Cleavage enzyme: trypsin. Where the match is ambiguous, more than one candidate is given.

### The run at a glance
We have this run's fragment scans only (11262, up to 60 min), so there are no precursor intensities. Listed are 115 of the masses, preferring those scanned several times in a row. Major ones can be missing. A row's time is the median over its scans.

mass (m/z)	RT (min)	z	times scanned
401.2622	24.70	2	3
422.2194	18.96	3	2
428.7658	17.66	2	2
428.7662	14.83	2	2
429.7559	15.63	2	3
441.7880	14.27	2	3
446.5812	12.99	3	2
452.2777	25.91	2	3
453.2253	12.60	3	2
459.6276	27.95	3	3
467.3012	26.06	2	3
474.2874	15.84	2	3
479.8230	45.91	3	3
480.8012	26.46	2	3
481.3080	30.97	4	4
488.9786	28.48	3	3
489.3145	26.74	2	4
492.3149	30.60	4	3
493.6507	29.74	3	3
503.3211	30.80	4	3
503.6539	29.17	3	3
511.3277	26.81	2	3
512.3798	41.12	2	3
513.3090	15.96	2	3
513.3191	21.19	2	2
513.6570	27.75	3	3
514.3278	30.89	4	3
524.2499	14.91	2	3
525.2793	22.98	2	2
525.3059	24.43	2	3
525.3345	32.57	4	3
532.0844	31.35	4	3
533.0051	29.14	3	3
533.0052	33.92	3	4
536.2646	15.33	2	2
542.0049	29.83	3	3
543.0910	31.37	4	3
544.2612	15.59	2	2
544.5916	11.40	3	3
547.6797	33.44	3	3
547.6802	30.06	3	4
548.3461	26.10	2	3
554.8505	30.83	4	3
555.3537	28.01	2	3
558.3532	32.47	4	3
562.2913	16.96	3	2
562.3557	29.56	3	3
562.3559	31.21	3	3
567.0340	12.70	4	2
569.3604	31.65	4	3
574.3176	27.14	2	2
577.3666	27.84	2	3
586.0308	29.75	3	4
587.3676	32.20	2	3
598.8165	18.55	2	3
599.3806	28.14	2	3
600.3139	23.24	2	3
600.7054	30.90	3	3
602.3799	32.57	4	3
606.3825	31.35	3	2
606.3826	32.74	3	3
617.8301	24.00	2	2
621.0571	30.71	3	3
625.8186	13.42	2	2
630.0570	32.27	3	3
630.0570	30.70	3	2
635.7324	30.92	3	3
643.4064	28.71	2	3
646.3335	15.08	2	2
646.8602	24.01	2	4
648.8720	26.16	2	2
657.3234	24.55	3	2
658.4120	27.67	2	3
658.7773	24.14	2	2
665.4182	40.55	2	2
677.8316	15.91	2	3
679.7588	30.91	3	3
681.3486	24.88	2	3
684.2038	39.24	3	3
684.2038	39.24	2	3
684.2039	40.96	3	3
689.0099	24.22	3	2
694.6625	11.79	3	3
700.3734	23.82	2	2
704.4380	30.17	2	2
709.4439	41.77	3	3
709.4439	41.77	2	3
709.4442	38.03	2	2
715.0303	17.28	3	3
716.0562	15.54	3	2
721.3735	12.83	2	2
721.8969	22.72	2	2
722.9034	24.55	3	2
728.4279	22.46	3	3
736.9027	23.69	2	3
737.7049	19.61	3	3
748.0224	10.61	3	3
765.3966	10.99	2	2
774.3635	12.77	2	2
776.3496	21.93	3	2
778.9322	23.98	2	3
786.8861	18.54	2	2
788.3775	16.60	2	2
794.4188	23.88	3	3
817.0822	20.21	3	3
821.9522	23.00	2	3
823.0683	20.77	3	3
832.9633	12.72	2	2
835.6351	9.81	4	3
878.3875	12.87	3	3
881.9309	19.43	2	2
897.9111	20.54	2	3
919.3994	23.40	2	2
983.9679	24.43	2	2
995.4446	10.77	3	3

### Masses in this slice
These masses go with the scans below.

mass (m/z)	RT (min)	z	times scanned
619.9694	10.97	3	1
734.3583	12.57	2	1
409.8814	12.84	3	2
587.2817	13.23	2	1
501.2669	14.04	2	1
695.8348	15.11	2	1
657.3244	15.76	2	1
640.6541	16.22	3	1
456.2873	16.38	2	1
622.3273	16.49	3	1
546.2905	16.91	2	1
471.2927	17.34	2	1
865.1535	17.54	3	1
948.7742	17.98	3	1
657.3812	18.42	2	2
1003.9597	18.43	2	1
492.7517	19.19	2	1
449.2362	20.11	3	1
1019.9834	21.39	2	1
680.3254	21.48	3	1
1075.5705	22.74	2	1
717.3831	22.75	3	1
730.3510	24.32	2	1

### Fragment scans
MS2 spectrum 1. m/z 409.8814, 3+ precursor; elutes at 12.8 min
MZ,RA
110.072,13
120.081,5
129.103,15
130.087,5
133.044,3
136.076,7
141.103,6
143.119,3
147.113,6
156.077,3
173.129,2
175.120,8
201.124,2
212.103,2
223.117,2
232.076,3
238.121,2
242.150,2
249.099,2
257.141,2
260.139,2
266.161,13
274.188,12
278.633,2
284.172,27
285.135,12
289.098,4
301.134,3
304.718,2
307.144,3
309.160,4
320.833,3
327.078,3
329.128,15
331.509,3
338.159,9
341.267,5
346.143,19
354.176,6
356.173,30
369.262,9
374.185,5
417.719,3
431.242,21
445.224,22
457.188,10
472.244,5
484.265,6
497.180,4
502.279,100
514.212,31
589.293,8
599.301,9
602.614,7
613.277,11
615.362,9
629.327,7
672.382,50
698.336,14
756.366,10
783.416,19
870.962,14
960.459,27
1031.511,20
Candidate sequences:
- VPAC[Carbamidomethyl]QGIAFHK, 0.99
What each peak is: {"147.113": "y1+ +K", "284.172": "y2+ +H", "431.242": "y3+ +F", "502.279": "y4+ +A", "615.362": "y5+ +I", "672.382": "y6+ +G", "1031.511": "y9+ +AC[Carbamidomethyl]Q", "613.277": "b6+", "129.103": "y1-H2O+", "130.087": "y1-NH3+", "266.161": "y2-H2O+", "484.265": "y4-H2O+", "783.416": "y7-NH3+", "232.076": "int. AC[Carbamidomethyl]", "242.150": "int. GIA", "257.141": "int. FH-CO", "285.135": "int. FH", "289.098": "int. C[Carbamidomethyl]Q", "329.128": "int. PAC[Carbamidomethyl]", "356.173": "int. AFH", "457.188": "int. PAC[Carbamidomethyl]Q", "514.212": "int. PAC[Carbamidomethyl]QG", "110.072": "imm H", "120.081": "imm F", "133.044": "imm C(cam)"}

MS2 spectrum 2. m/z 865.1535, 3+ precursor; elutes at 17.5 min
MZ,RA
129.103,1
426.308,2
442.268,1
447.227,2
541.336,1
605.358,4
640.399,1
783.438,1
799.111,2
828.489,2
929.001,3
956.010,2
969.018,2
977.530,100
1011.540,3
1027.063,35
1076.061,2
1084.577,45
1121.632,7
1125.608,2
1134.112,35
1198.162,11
Candidate sequences:
- VVKVDVPYQVQEAPGRPTTLQLR, 0.90
What each peak is: {"828.489": "y7+", "605.358": "y11++", "783.438": "y14++ +VQE", "929.001": "y16++ +YQ", "977.530": "y17++ +P", "1027.063": "y18++ +V", "1084.577": "y19++ +D", "1134.112": "y20++ +V", "1198.162": "y21++ +K", "799.111": "y21+++", "426.308": "b4+", "541.336": "b5+ +D", "640.399": "b6+ +V", "969.018": "y17-NH3++", "1076.061": "y19-NH3++", "1125.608": "y20-NH3++", "442.268": "int. VKVD"}

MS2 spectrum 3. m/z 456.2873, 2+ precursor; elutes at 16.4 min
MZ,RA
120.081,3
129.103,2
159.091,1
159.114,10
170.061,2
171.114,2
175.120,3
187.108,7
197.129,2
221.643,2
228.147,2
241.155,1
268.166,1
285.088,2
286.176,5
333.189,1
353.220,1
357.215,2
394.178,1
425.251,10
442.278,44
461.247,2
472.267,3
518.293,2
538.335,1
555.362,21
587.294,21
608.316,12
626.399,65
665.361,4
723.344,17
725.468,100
Candidate sequences:
- SVVALPVAR, 0.99
What each peak is: {"175.120": "y1+ +R", "442.278": "y4+ +PVA", "221.643": "y4++", "555.362": "y5+ +L", "626.399": "y6+ +A", "725.468": "y7+ +V", "187.108": "b2+ +SV", "286.176": "b3+ +V", "357.215": "b4+ +A", "228.147": "y2-H2O+", "425.251": "y4-NH3+", "538.335": "y5-NH3+", "268.166": "b3-H2O+", "159.114": "a2+", "171.114": "int. VA", "197.129": "int. PV"}

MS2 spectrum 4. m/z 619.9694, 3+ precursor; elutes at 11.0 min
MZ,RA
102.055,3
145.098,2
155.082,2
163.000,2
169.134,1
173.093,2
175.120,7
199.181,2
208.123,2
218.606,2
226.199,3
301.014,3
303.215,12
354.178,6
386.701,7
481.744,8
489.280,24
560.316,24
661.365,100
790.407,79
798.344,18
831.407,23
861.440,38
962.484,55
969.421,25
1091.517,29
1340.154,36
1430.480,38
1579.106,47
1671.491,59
Candidate sequences:
- VPGAGAANEETAETAGEKR, 0.99
What each peak is: {"175.120": "y1+ +R", "303.215": "y2+ +K", "489.280": "y4+ +GE", "560.316": "y5+ +A", "661.365": "y6+ +T", "790.407": "y7+ +E", "861.440": "y8+ +A", "962.484": "y9+ +T", "481.744": "y9++", "386.701": "y7-H2O++", "169.134": "a2+", "145.098": "int. TA-CO", "155.082": "int. PG", "173.093": "int. TA", "354.178": "int. PGAGA", "102.055": "imm E"}

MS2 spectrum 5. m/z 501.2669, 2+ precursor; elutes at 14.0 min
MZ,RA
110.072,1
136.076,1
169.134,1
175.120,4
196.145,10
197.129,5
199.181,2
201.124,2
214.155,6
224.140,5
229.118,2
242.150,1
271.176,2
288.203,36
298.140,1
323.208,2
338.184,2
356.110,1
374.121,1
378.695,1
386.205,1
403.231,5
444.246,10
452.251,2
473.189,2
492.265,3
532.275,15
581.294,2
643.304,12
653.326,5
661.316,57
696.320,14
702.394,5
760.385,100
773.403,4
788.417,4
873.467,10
Candidate sequences:
- QIVEEDLR, 0.99
What each peak is: {"175.120": "y1+ +R", "288.203": "y2+ +L", "403.231": "y3+ +D", "532.275": "y4+ +E", "661.316": "y5+ +E", "760.385": "y6+ +V", "873.467": "y7+ +I", "242.150": "b2+ +QI", "271.176": "y2-NH3+", "386.205": "y3-NH3+", "643.304": "y5-H2O+", "224.140": "b2-H2O+", "323.208": "b3-H2O+", "452.251": "b4-H2O+", "581.294": "b5-H2O+", "696.320": "b6-H2O+", "214.155": "a2+", "492.265": "precursor-H2O++", "201.124": "int. VE-CO", "229.118": "int. VE", "356.110": "int. EED-H2O", "374.121": "int. EED", "473.189": "int. VEED"}

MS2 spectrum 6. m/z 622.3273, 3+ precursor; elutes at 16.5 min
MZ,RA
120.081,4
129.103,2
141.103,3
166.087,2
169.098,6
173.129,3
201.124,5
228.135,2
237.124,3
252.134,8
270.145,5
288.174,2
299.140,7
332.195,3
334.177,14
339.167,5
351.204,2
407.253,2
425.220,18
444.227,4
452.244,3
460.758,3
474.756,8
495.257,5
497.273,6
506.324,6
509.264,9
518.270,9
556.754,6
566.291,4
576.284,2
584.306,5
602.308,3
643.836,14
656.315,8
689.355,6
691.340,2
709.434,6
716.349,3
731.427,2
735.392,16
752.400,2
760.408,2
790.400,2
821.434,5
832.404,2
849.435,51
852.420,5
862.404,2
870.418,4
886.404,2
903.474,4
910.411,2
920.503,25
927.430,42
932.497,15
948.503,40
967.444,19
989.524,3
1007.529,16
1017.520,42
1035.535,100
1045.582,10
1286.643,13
Candidate sequences:
- RHLVDNNVSPATVQPAF, 0.99
What each peak is: {"166.087": "y1+ +F", "237.124": "y2+ +A", "334.177": "y3+ +P", "407.253": "b3+ +RHL", "506.324": "b4+ +V", "735.392": "b6+ +DN", "849.435": "b7+ +N", "425.220": "b7++", "948.503": "b8+ +V", "474.756": "b8++", "1035.535": "b9+ +S", "518.270": "b9++", "444.227": "y4-H2O+", "832.404": "b7-NH3+", "1017.520": "b9-H2O+", "509.264": "b9-H2O++", "643.836": "b12-H2O++", "821.434": "a7+", "920.503": "a8+", "141.103": "int. PA-CO", "169.098": "int. PA", "173.129": "int. TV-CO", "201.124": "int. TV", "228.135": "int. VQ", "252.134": "int. PAT-H2O", "270.145": "int. PAT", "497.273": "int. PATVQ", "120.081": "imm F"}

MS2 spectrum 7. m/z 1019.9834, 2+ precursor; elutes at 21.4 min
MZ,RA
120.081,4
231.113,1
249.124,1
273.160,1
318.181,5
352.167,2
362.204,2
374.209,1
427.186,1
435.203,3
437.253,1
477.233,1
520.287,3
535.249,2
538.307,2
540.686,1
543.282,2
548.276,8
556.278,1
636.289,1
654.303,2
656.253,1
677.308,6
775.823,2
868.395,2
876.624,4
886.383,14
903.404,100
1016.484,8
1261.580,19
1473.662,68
Candidate sequences:
- LGFFTPDGSTLPEEADNTK, 0.99
What each peak is: {"362.204": "y3+ +NTK", "477.233": "y4+ +D", "548.276": "y5+ +A", "677.308": "y6+ +E", "903.404": "y8+ +PE", "1016.484": "y9+ +L", "1261.580": "y12+ +GST", "1473.662": "y14+ +PD", "318.181": "b3+ +LGF", "886.383": "y8-NH3+", "231.113": "int. FT-H2O", "249.124": "int. FT", "352.167": "int. GFF", "656.253": "int. PEEADN", "120.081": "imm F"}

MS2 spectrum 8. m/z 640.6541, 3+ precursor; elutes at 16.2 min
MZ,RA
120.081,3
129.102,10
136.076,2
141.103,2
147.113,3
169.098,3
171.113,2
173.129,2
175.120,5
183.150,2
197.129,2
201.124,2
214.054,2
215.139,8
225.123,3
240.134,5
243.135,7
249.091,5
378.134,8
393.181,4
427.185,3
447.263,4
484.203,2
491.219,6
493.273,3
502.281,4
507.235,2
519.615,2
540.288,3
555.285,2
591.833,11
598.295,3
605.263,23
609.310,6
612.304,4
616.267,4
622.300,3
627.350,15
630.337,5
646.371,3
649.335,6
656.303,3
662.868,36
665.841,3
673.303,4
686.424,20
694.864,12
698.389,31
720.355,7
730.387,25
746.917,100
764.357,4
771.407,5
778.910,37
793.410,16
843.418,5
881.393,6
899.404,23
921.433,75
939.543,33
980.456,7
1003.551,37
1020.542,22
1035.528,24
Candidate sequences:
- TM[Oxidation]EINPTNPIM[Oxidation]EELKK, 0.99
What each peak is: {"147.113": "y1+ +K", "793.410": "y6+", "1003.551": "y8+ +PI", "502.281": "y8++", "249.091": "b2+ +TM[Oxidation]", "378.134": "b3+ +E", "491.219": "b4+ +I", "605.263": "b5+ +N", "129.102": "y1-H2O+", "493.273": "y8-H2O++"}

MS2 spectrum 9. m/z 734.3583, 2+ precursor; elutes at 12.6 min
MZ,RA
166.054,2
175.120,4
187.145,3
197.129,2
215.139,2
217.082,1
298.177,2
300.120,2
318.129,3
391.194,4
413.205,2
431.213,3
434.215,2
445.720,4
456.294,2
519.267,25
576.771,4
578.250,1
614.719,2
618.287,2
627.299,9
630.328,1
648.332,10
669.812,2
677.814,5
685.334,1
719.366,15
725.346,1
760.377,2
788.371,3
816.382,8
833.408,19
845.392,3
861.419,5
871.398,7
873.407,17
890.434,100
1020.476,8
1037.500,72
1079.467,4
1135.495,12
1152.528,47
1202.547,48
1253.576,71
Candidate sequences:
- LTTDFGNAEKTDR, 0.99
What each peak is: {"175.120": "y1+ +R", "391.194": "y3+ +TD", "648.332": "y5+ +EK", "719.366": "y6+ +A", "833.408": "y7+ +N", "890.434": "y8+ +G", "445.720": "y8++", "1037.500": "y9+ +F", "1152.528": "y10+ +D", "576.771": "y10++", "1253.576": "y11+ +T", "627.299": "y11++", "677.814": "y12++ +T", "215.139": "b2+ +LT", "431.213": "b4+ +TD", "630.328": "y5-H2O+", "816.382": "y7-NH3+", "873.407": "y8-NH3+", "1020.476": "y9-NH3+", "1135.495": "y10-NH3+", "618.287": "y11-H2O++", "197.129": "b2-H2O+", "298.177": "b3-H2O+", "413.205": "b4-H2O+", "187.145": "a2+", "725.346": "precursor-H2O++", "217.082": "int. TD", "300.120": "int. TTD-H2O", "318.129": "int. TTD"}
Probably mixed in: NYRPQETPTDVM[Oxidation], 2+, precursor 733.83. Ions: y1+ 166.054, b3+ 434.215, y5+ 578.250, b6+ 788.371, b10+ 1202.547

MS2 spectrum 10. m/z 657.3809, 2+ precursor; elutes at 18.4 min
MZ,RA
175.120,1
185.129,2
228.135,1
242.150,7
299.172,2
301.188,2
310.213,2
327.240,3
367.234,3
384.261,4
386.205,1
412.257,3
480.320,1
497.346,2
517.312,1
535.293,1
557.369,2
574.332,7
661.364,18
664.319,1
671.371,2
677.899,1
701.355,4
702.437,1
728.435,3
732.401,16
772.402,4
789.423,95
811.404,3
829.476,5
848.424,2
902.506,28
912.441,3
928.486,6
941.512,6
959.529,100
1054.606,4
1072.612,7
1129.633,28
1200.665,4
Candidate sequences:
- LAGLGLGASGLQTR, 0.99
What each peak is: {"175.120": "y1+ +R", "517.312": "y4+ +LQT", "574.332": "y5+ +G", "661.364": "y6+ +S", "732.401": "y7+ +A", "789.423": "y8+ +G", "902.506": "y9+ +L", "959.529": "y10+ +G", "1072.612": "y11+ +L", "1129.633": "y12+ +G", "1200.665": "y13+ +A", "185.129": "b2+ +LA", "242.150": "b3+ +G", "412.257": "b5+ +LG", "772.402": "y8-NH3+", "941.512": "y10-H2O+", "1054.606": "y11-H2O+", "384.261": "a5+", "228.135": "int. GLG", "299.172": "int. GLQ", "386.205": "int. SGLQ"}

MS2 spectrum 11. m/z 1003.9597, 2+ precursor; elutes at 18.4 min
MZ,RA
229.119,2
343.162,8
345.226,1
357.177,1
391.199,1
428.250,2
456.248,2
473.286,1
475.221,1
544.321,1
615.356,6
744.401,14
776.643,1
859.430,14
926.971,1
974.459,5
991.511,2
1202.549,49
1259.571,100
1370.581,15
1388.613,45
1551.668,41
Candidate sequences:
- VENLYEGPMDDEAAQGIR, 0.99
What each peak is: {"345.226": "y3+ +GIR", "473.286": "y4+ +Q", "544.321": "y5+ +A", "615.356": "y6+ +A", "744.401": "y7+ +E", "859.430": "y8+ +D", "974.459": "y9+ +D", "1202.549": "y11+ +PM", "1259.571": "y12+ +G", "1388.613": "y13+ +E", "1551.668": "y14+ +Y", "229.119": "b2+ +VE", "343.162": "b3+ +N", "456.248": "b4+ +L", "428.250": "a4+", "357.177": "int. ENL", "391.199": "int. NLY"}

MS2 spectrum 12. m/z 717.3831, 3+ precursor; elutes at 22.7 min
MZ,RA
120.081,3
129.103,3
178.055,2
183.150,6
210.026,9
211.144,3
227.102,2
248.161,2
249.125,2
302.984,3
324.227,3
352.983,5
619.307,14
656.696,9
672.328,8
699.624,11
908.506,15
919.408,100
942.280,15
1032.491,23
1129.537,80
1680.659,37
Candidate sequences:
- APLLSLSPELPLGNEGQGETK, 0.90
What each peak is: {"248.161": "y2+ +TK", "619.307": "y6+", "919.408": "y9+ +GNE", "1032.491": "y10+ +L", "1129.537": "y11+ +P", "908.506": "b9+", "129.103": "y1-H2O+", "183.150": "int. PL-CO", "211.144": "int. PL", "227.102": "int. PE", "324.227": "int. PLL"}

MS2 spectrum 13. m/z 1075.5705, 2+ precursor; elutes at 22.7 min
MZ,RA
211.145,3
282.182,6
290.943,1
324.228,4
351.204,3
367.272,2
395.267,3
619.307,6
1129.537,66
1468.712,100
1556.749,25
Candidate sequences:
- APLLSLSPELPLGNEGQGETK, 0.90
What each peak is: {"619.307": "y6+", "282.182": "b3+ +APL", "395.267": "b4+ +L", "367.272": "a4+", "211.145": "int. PL", "324.228": "int. PLL"}

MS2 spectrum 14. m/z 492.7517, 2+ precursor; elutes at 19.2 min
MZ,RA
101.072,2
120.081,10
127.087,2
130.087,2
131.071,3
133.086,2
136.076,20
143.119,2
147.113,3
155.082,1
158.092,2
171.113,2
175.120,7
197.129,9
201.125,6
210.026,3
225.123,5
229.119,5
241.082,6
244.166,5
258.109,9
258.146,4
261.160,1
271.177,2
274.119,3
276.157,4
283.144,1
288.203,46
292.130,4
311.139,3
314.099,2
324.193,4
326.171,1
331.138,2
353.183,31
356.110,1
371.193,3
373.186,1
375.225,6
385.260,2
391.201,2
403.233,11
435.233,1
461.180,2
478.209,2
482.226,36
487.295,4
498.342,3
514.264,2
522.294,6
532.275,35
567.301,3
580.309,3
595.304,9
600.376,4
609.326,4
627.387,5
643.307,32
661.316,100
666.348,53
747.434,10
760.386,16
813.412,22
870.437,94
Relative to scan 5, this peptide measures about 17.03 Da lighter. Shared peaks include scan 5's y1+, y2+, y3+, y4+, y5+ and y6+. Shifted by that mass: scan 5's b2+ to 225.123.
Candidate sequences:
- [Gln->pyro-Glu]-QIVEEDLR, 0.99
What each peak is: {"175.120": "y1+ +R", "288.203": "y2+ +L", "403.233": "y3+ +D", "532.275": "y4+ +E", "661.316": "y5+ +E", "760.386": "y6+ +V", "225.123": "b2+ +[Gln->pyro-Glu]-QI", "324.193": "b3+ +V", "158.092": "y1-NH3+", "271.177": "y2-NH3+", "514.264": "y4-H2O+", "643.307": "y5-H2O+", "197.129": "a2+", "101.072": "imm Q"}
Probably mixed in: IGFGSFVEK, 2+, precursor 492.26. Ions: y1+ 147.113, b2+ 171.113, y2+ 276.157, y3+ 375.225, y4+ 522.294, y5+ 609.326, y6+ 666.348, y7+ 813.412, y8+ 870.437

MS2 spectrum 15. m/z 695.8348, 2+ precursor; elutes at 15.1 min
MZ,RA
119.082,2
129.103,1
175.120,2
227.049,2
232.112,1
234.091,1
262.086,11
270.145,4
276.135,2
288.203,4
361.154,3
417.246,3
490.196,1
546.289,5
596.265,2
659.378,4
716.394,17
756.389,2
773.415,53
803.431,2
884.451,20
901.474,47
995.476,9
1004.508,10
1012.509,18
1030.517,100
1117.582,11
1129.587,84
Candidate sequences:
- TC[Carbamidomethyl]VEQGGLEEIR, 0.99
What each peak is: {"175.120": "y1+ +R", "288.203": "y2+ +I", "417.246": "y3+ +E", "546.289": "y4+ +E", "659.378": "y5+ +L", "716.394": "y6+ +G", "773.415": "y7+ +G", "901.474": "y8+ +Q", "1030.517": "y9+ +E", "1129.587": "y10+ +V", "262.086": "b2+ +TC[Carbamidomethyl]", "361.154": "b3+ +V", "490.196": "b4+ +E", "756.389": "y7-NH3+", "884.451": "y8-NH3+", "1012.509": "y9-H2O+", "234.091": "a2+"}

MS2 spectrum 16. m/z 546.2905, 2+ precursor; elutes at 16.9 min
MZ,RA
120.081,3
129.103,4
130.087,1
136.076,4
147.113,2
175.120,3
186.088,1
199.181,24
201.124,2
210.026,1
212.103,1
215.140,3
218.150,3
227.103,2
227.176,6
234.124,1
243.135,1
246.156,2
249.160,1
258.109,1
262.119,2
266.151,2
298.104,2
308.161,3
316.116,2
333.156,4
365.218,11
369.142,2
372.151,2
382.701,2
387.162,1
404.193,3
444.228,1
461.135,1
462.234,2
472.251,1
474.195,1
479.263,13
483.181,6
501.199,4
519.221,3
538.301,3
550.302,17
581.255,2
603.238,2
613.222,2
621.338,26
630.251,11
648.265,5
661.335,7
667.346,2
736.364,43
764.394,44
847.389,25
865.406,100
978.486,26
Candidate sequences:
- LLEDAANFAK, 0.99
What each peak is: {"147.113": "y1+ +K", "218.150": "y2+ +A", "365.218": "y3+ +F", "479.263": "y4+ +N", "550.302": "y5+ +A", "621.338": "y6+ +A", "736.364": "y7+ +D", "865.406": "y8+ +E", "978.486": "y9+ +L", "227.176": "b2+ +LL", "129.103": "y1-H2O+", "130.087": "y1-NH3+", "201.124": "y2-NH3+", "462.234": "y4-NH3+", "847.389": "y8-H2O+", "199.181": "a2+", "186.088": "int. AN", "215.140": "int. LE-CO", "234.124": "int. NF-CO", "243.135": "int. LE", "258.109": "int. DAA", "262.119": "int. NF", "298.104": "int. EDA-H2O", "316.116": "int. EDA", "333.156": "int. ANF", "372.151": "int. DAAN", "404.193": "int. AANF", "120.081": "imm F"}

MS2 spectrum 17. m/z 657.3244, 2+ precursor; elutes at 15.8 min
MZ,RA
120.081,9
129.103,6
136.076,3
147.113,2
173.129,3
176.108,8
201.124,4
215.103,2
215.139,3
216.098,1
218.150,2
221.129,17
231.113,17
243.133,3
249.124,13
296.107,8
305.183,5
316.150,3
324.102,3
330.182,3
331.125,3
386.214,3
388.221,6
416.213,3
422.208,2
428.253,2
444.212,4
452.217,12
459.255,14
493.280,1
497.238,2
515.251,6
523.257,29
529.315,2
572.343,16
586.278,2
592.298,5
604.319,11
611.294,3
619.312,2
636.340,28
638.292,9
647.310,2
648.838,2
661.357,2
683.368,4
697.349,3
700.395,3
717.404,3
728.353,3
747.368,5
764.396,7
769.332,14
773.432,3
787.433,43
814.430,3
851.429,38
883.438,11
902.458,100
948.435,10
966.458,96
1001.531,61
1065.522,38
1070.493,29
Candidate sequences:
- FTVDSQLAM[Oxidation]SAK, 0.99
What each peak is: {"147.113": "y1+ +K", "218.150": "y2+ +A", "305.183": "y3+ +S", "452.217": "y4+ +M[Oxidation]", "523.257": "y5+ +A", "636.340": "y6+ +L", "764.396": "y7+ +Q", "851.429": "y8+ +S", "966.458": "y9+ +D", "1065.522": "y10+ +V", "249.124": "b2+ +FT", "129.103": "y1-H2O+", "201.124": "y2-NH3+", "388.221": "y4-CH4SO+", "459.255": "y5-CH4SO+", "572.343": "y6-CH4SO+", "619.312": "y6-NH3+", "700.395": "y7-CH4SO+", "747.368": "y7-NH3+", "787.433": "y8-CH4SO+", "902.458": "y9-CH4SO+", "1001.531": "y10-CH4SO+", "231.113": "b2-H2O+", "330.182": "b3-H2O+", "221.129": "a2+", "215.103": "int. VD", "216.098": "int. SQ", "316.150": "int. TVD", "331.125": "int. DSQ", "444.212": "int. DSQL", "120.081": "imm F"}

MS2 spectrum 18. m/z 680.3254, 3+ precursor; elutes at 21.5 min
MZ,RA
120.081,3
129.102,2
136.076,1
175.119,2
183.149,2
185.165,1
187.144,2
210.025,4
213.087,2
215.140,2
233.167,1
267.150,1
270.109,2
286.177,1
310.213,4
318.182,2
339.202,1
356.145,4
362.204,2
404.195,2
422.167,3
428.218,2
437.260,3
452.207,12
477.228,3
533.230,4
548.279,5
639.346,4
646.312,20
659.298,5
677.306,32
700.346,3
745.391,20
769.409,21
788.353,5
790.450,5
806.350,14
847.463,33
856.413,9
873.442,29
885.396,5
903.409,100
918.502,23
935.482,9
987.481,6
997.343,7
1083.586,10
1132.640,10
Same neutral mass as scan 7, at another charge and at about the same time. Shared peaks include scan 7's b3+, y3+, y4+, y6+ and y8+.
Candidate sequences:
- LGFFTPDGSTLPEEADNTK, 0.90
What each peak is: {"362.204": "y3+ +NTK", "477.228": "y4+ +D", "677.306": "y6+ +EA", "806.350": "y7+ +E", "903.409": "y8+ +P", "452.207": "y8++", "318.182": "b3+ +LGF", "129.102": "y1-H2O+", "659.298": "y6-H2O+", "788.353": "y7-H2O+", "885.396": "y8-H2O+", "548.279": "b5-H2O+", "187.144": "int. TL-CO", "213.087": "int. PD", "215.140": "int. TL", "270.109": "int. PDG", "356.145": "int. PEE", "120.081": "imm F"}
Probably mixed in: KLDPDSIPSPIQVIENDR, 3+, precursor 679.36. Ions: y1+ 175.119, y4+ 533.230, y5+ 646.312, b7+ 769.409, y7+ 873.442, y9+ 1083.586

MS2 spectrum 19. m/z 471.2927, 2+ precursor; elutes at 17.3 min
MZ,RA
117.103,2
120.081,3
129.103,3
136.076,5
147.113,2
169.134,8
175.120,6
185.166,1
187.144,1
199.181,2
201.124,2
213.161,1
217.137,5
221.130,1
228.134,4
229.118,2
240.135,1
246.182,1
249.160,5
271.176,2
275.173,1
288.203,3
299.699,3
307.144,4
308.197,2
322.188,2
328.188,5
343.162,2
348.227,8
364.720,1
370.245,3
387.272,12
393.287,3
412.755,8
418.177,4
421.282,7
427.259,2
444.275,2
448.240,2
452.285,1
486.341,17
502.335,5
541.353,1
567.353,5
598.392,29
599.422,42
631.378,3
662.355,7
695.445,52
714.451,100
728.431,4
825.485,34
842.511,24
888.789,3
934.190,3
Candidate sequences:
- VQDLVVLR, 0.99
What each peak is: {"175.120": "y1+ +R", "288.203": "y2+ +L", "387.272": "y3+ +V", "486.341": "y4+ +V", "599.422": "y5+ +L", "714.451": "y6+ +D", "842.511": "y7+ +Q", "228.134": "b2+ +VQ", "343.162": "b3+ +D", "271.176": "y2-NH3+", "370.245": "y3-NH3+", "825.485": "y7-NH3+", "412.755": "y7-H2O++", "185.166": "int. LV-CO", "201.124": "int. DL-CO", "213.161": "int. LV", "229.118": "int. DL", "328.188": "int. DLV", "427.259": "int. DLVV"}

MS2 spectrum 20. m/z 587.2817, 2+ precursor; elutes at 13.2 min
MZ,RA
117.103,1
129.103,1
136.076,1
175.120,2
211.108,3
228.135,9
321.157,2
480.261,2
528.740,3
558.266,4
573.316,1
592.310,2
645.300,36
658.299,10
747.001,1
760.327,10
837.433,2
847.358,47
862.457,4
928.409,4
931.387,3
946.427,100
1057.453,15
Candidate sequences:
- VQVSDSGYYR, 0.99
What each peak is: {"175.120": "y1+ +R", "558.266": "y4+ +GYY", "645.300": "y5+ +S", "760.327": "y6+ +D", "847.358": "y7+ +S", "946.427": "y8+ +V", "228.135": "b2+ +VQ", "321.157": "y2-NH3+", "928.409": "y8-H2O+", "1057.453": "y9-NH3+", "528.740": "y9-H2O++", "211.108": "b2-NH3+", "136.076": "imm Y"}

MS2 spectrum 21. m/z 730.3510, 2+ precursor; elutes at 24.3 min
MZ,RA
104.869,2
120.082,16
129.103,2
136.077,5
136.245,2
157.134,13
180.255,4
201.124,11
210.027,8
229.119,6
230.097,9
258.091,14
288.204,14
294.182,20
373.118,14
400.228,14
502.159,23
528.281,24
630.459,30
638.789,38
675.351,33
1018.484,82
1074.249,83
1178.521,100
Candidate sequences:
- AIPC[Carbamidomethyl]DEVFSFFK, 0.90
What each peak is: {"294.182": "y2+ +FK", "528.281": "y4+ +SF", "675.351": "y5+ +F", "1018.484": "y8+ +DEV", "1178.521": "y9+ +C[Carbamidomethyl]", "129.103": "y1-H2O+", "157.134": "a2+", "201.124": "int. EV-CO", "229.119": "int. EV", "230.097": "int. PC[Carbamidomethyl]-CO", "258.091": "int. PC[Carbamidomethyl]", "373.118": "int. PC[Carbamidomethyl]D", "502.159": "int. PC[Carbamidomethyl]DE", "120.082": "imm F"}

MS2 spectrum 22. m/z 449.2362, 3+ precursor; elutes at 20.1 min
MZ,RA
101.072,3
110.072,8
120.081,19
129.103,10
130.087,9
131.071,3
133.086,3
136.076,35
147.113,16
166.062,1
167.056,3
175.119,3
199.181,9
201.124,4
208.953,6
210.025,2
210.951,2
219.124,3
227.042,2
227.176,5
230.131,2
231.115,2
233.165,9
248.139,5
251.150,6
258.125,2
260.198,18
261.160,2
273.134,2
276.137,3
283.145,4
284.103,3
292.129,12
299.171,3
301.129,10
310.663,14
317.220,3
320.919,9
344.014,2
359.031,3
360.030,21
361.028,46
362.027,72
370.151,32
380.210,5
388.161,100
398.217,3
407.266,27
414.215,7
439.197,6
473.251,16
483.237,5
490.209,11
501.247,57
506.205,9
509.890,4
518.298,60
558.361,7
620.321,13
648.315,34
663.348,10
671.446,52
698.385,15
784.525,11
Candidate sequences:
- SYHIFYQFLK, 0.99
What each peak is: {"147.113": "y1+ +K", "260.198": "y2+ +L", "407.266": "y3+ +F", "698.385": "y5+ +YQ", "388.161": "b3+ +SYH", "501.247": "b4+ +I", "648.315": "b5+ +F", "129.103": "y1-H2O+", "130.087": "y1-NH3+", "518.298": "y4-NH3+", "370.151": "b3-H2O+", "483.237": "b4-H2O+", "473.251": "a4+", "620.321": "a5+", "233.165": "int. IF-CO", "248.139": "int. QF-CO", "251.150": "int. HI", "261.160": "int. IF", "273.134": "int. YH-CO", "276.137": "int. QF", "292.129": "int. YQ", "301.129": "int. YH", "398.217": "int. HIF", "414.215": "int. YHI", "439.197": "int. FYQ", "101.072": "imm Q", "110.072": "imm H", "120.081": "imm F", "136.076": "imm Y"}

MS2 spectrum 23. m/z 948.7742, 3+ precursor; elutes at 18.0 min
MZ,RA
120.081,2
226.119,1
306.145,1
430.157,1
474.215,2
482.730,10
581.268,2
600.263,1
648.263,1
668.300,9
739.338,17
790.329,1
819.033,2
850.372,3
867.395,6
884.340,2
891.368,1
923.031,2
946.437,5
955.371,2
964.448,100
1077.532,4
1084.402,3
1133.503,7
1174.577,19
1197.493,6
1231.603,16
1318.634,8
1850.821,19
Candidate sequences:
- TGFSDGTEAKPSNFSSGPLPQASGFSDR, 0.90
What each peak is: {"581.268": "y5+", "668.300": "y6+ +S", "739.338": "y7+ +A", "867.395": "y8+ +Q", "964.448": "y9+ +P", "482.730": "y9++", "1077.532": "y10+ +L", "1174.577": "y11+ +P", "1231.603": "y12+ +G", "1318.634": "y13+ +S", "306.145": "b3+ +TGF", "850.372": "y8-NH3+", "946.437": "y9-H2O+", "474.215": "y9-NH3++", "648.263": "b7-H2O+", "226.119": "int. PQ", "120.081": "imm F"}

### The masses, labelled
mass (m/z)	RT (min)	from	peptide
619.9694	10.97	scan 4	VPGAGAANEETAETAGEKR
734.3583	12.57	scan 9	LTTDFGNAEKTDR
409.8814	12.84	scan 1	VPAC[Carbamidomethyl]QGIAFHK
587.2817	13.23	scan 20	VQVSDSGYYR
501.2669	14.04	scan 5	QIVEEDLR
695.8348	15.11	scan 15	TC[Carbamidomethyl]VEQGGLEEIR
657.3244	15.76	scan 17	FTVDSQLAM[Oxidation]SAK
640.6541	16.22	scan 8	TM[Oxidation]EINPTNPIM[Oxidation]EELKK
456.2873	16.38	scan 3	SVVALPVAR
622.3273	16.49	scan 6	RHLVDNNVSPATVQPAF
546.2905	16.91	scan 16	LLEDAANFAK
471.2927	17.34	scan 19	VQDLVVLR
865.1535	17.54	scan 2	VVKVDVPYQVQEAPGRPTTLQLR
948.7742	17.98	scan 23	TGFSDGTEAKPSNFSSGPLPQASGFSDR
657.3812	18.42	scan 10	LAGLGLGASGLQTR
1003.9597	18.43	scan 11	VENLYEGPMDDEAAQGIR
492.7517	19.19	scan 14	[Gln->pyro-Glu]-QIVEEDLR
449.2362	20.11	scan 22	SYHIFYQFLK
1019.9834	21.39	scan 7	LGFFTPDGSTLPEEADNTK
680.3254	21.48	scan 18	LGFFTPDGSTLPEEADNTK
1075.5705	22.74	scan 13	APLLSLSPELPLGNEGQGETK
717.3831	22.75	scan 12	APLLSLSPELPLGNEGQGETK
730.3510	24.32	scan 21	AIPC[Carbamidomethyl]DEVFSFFK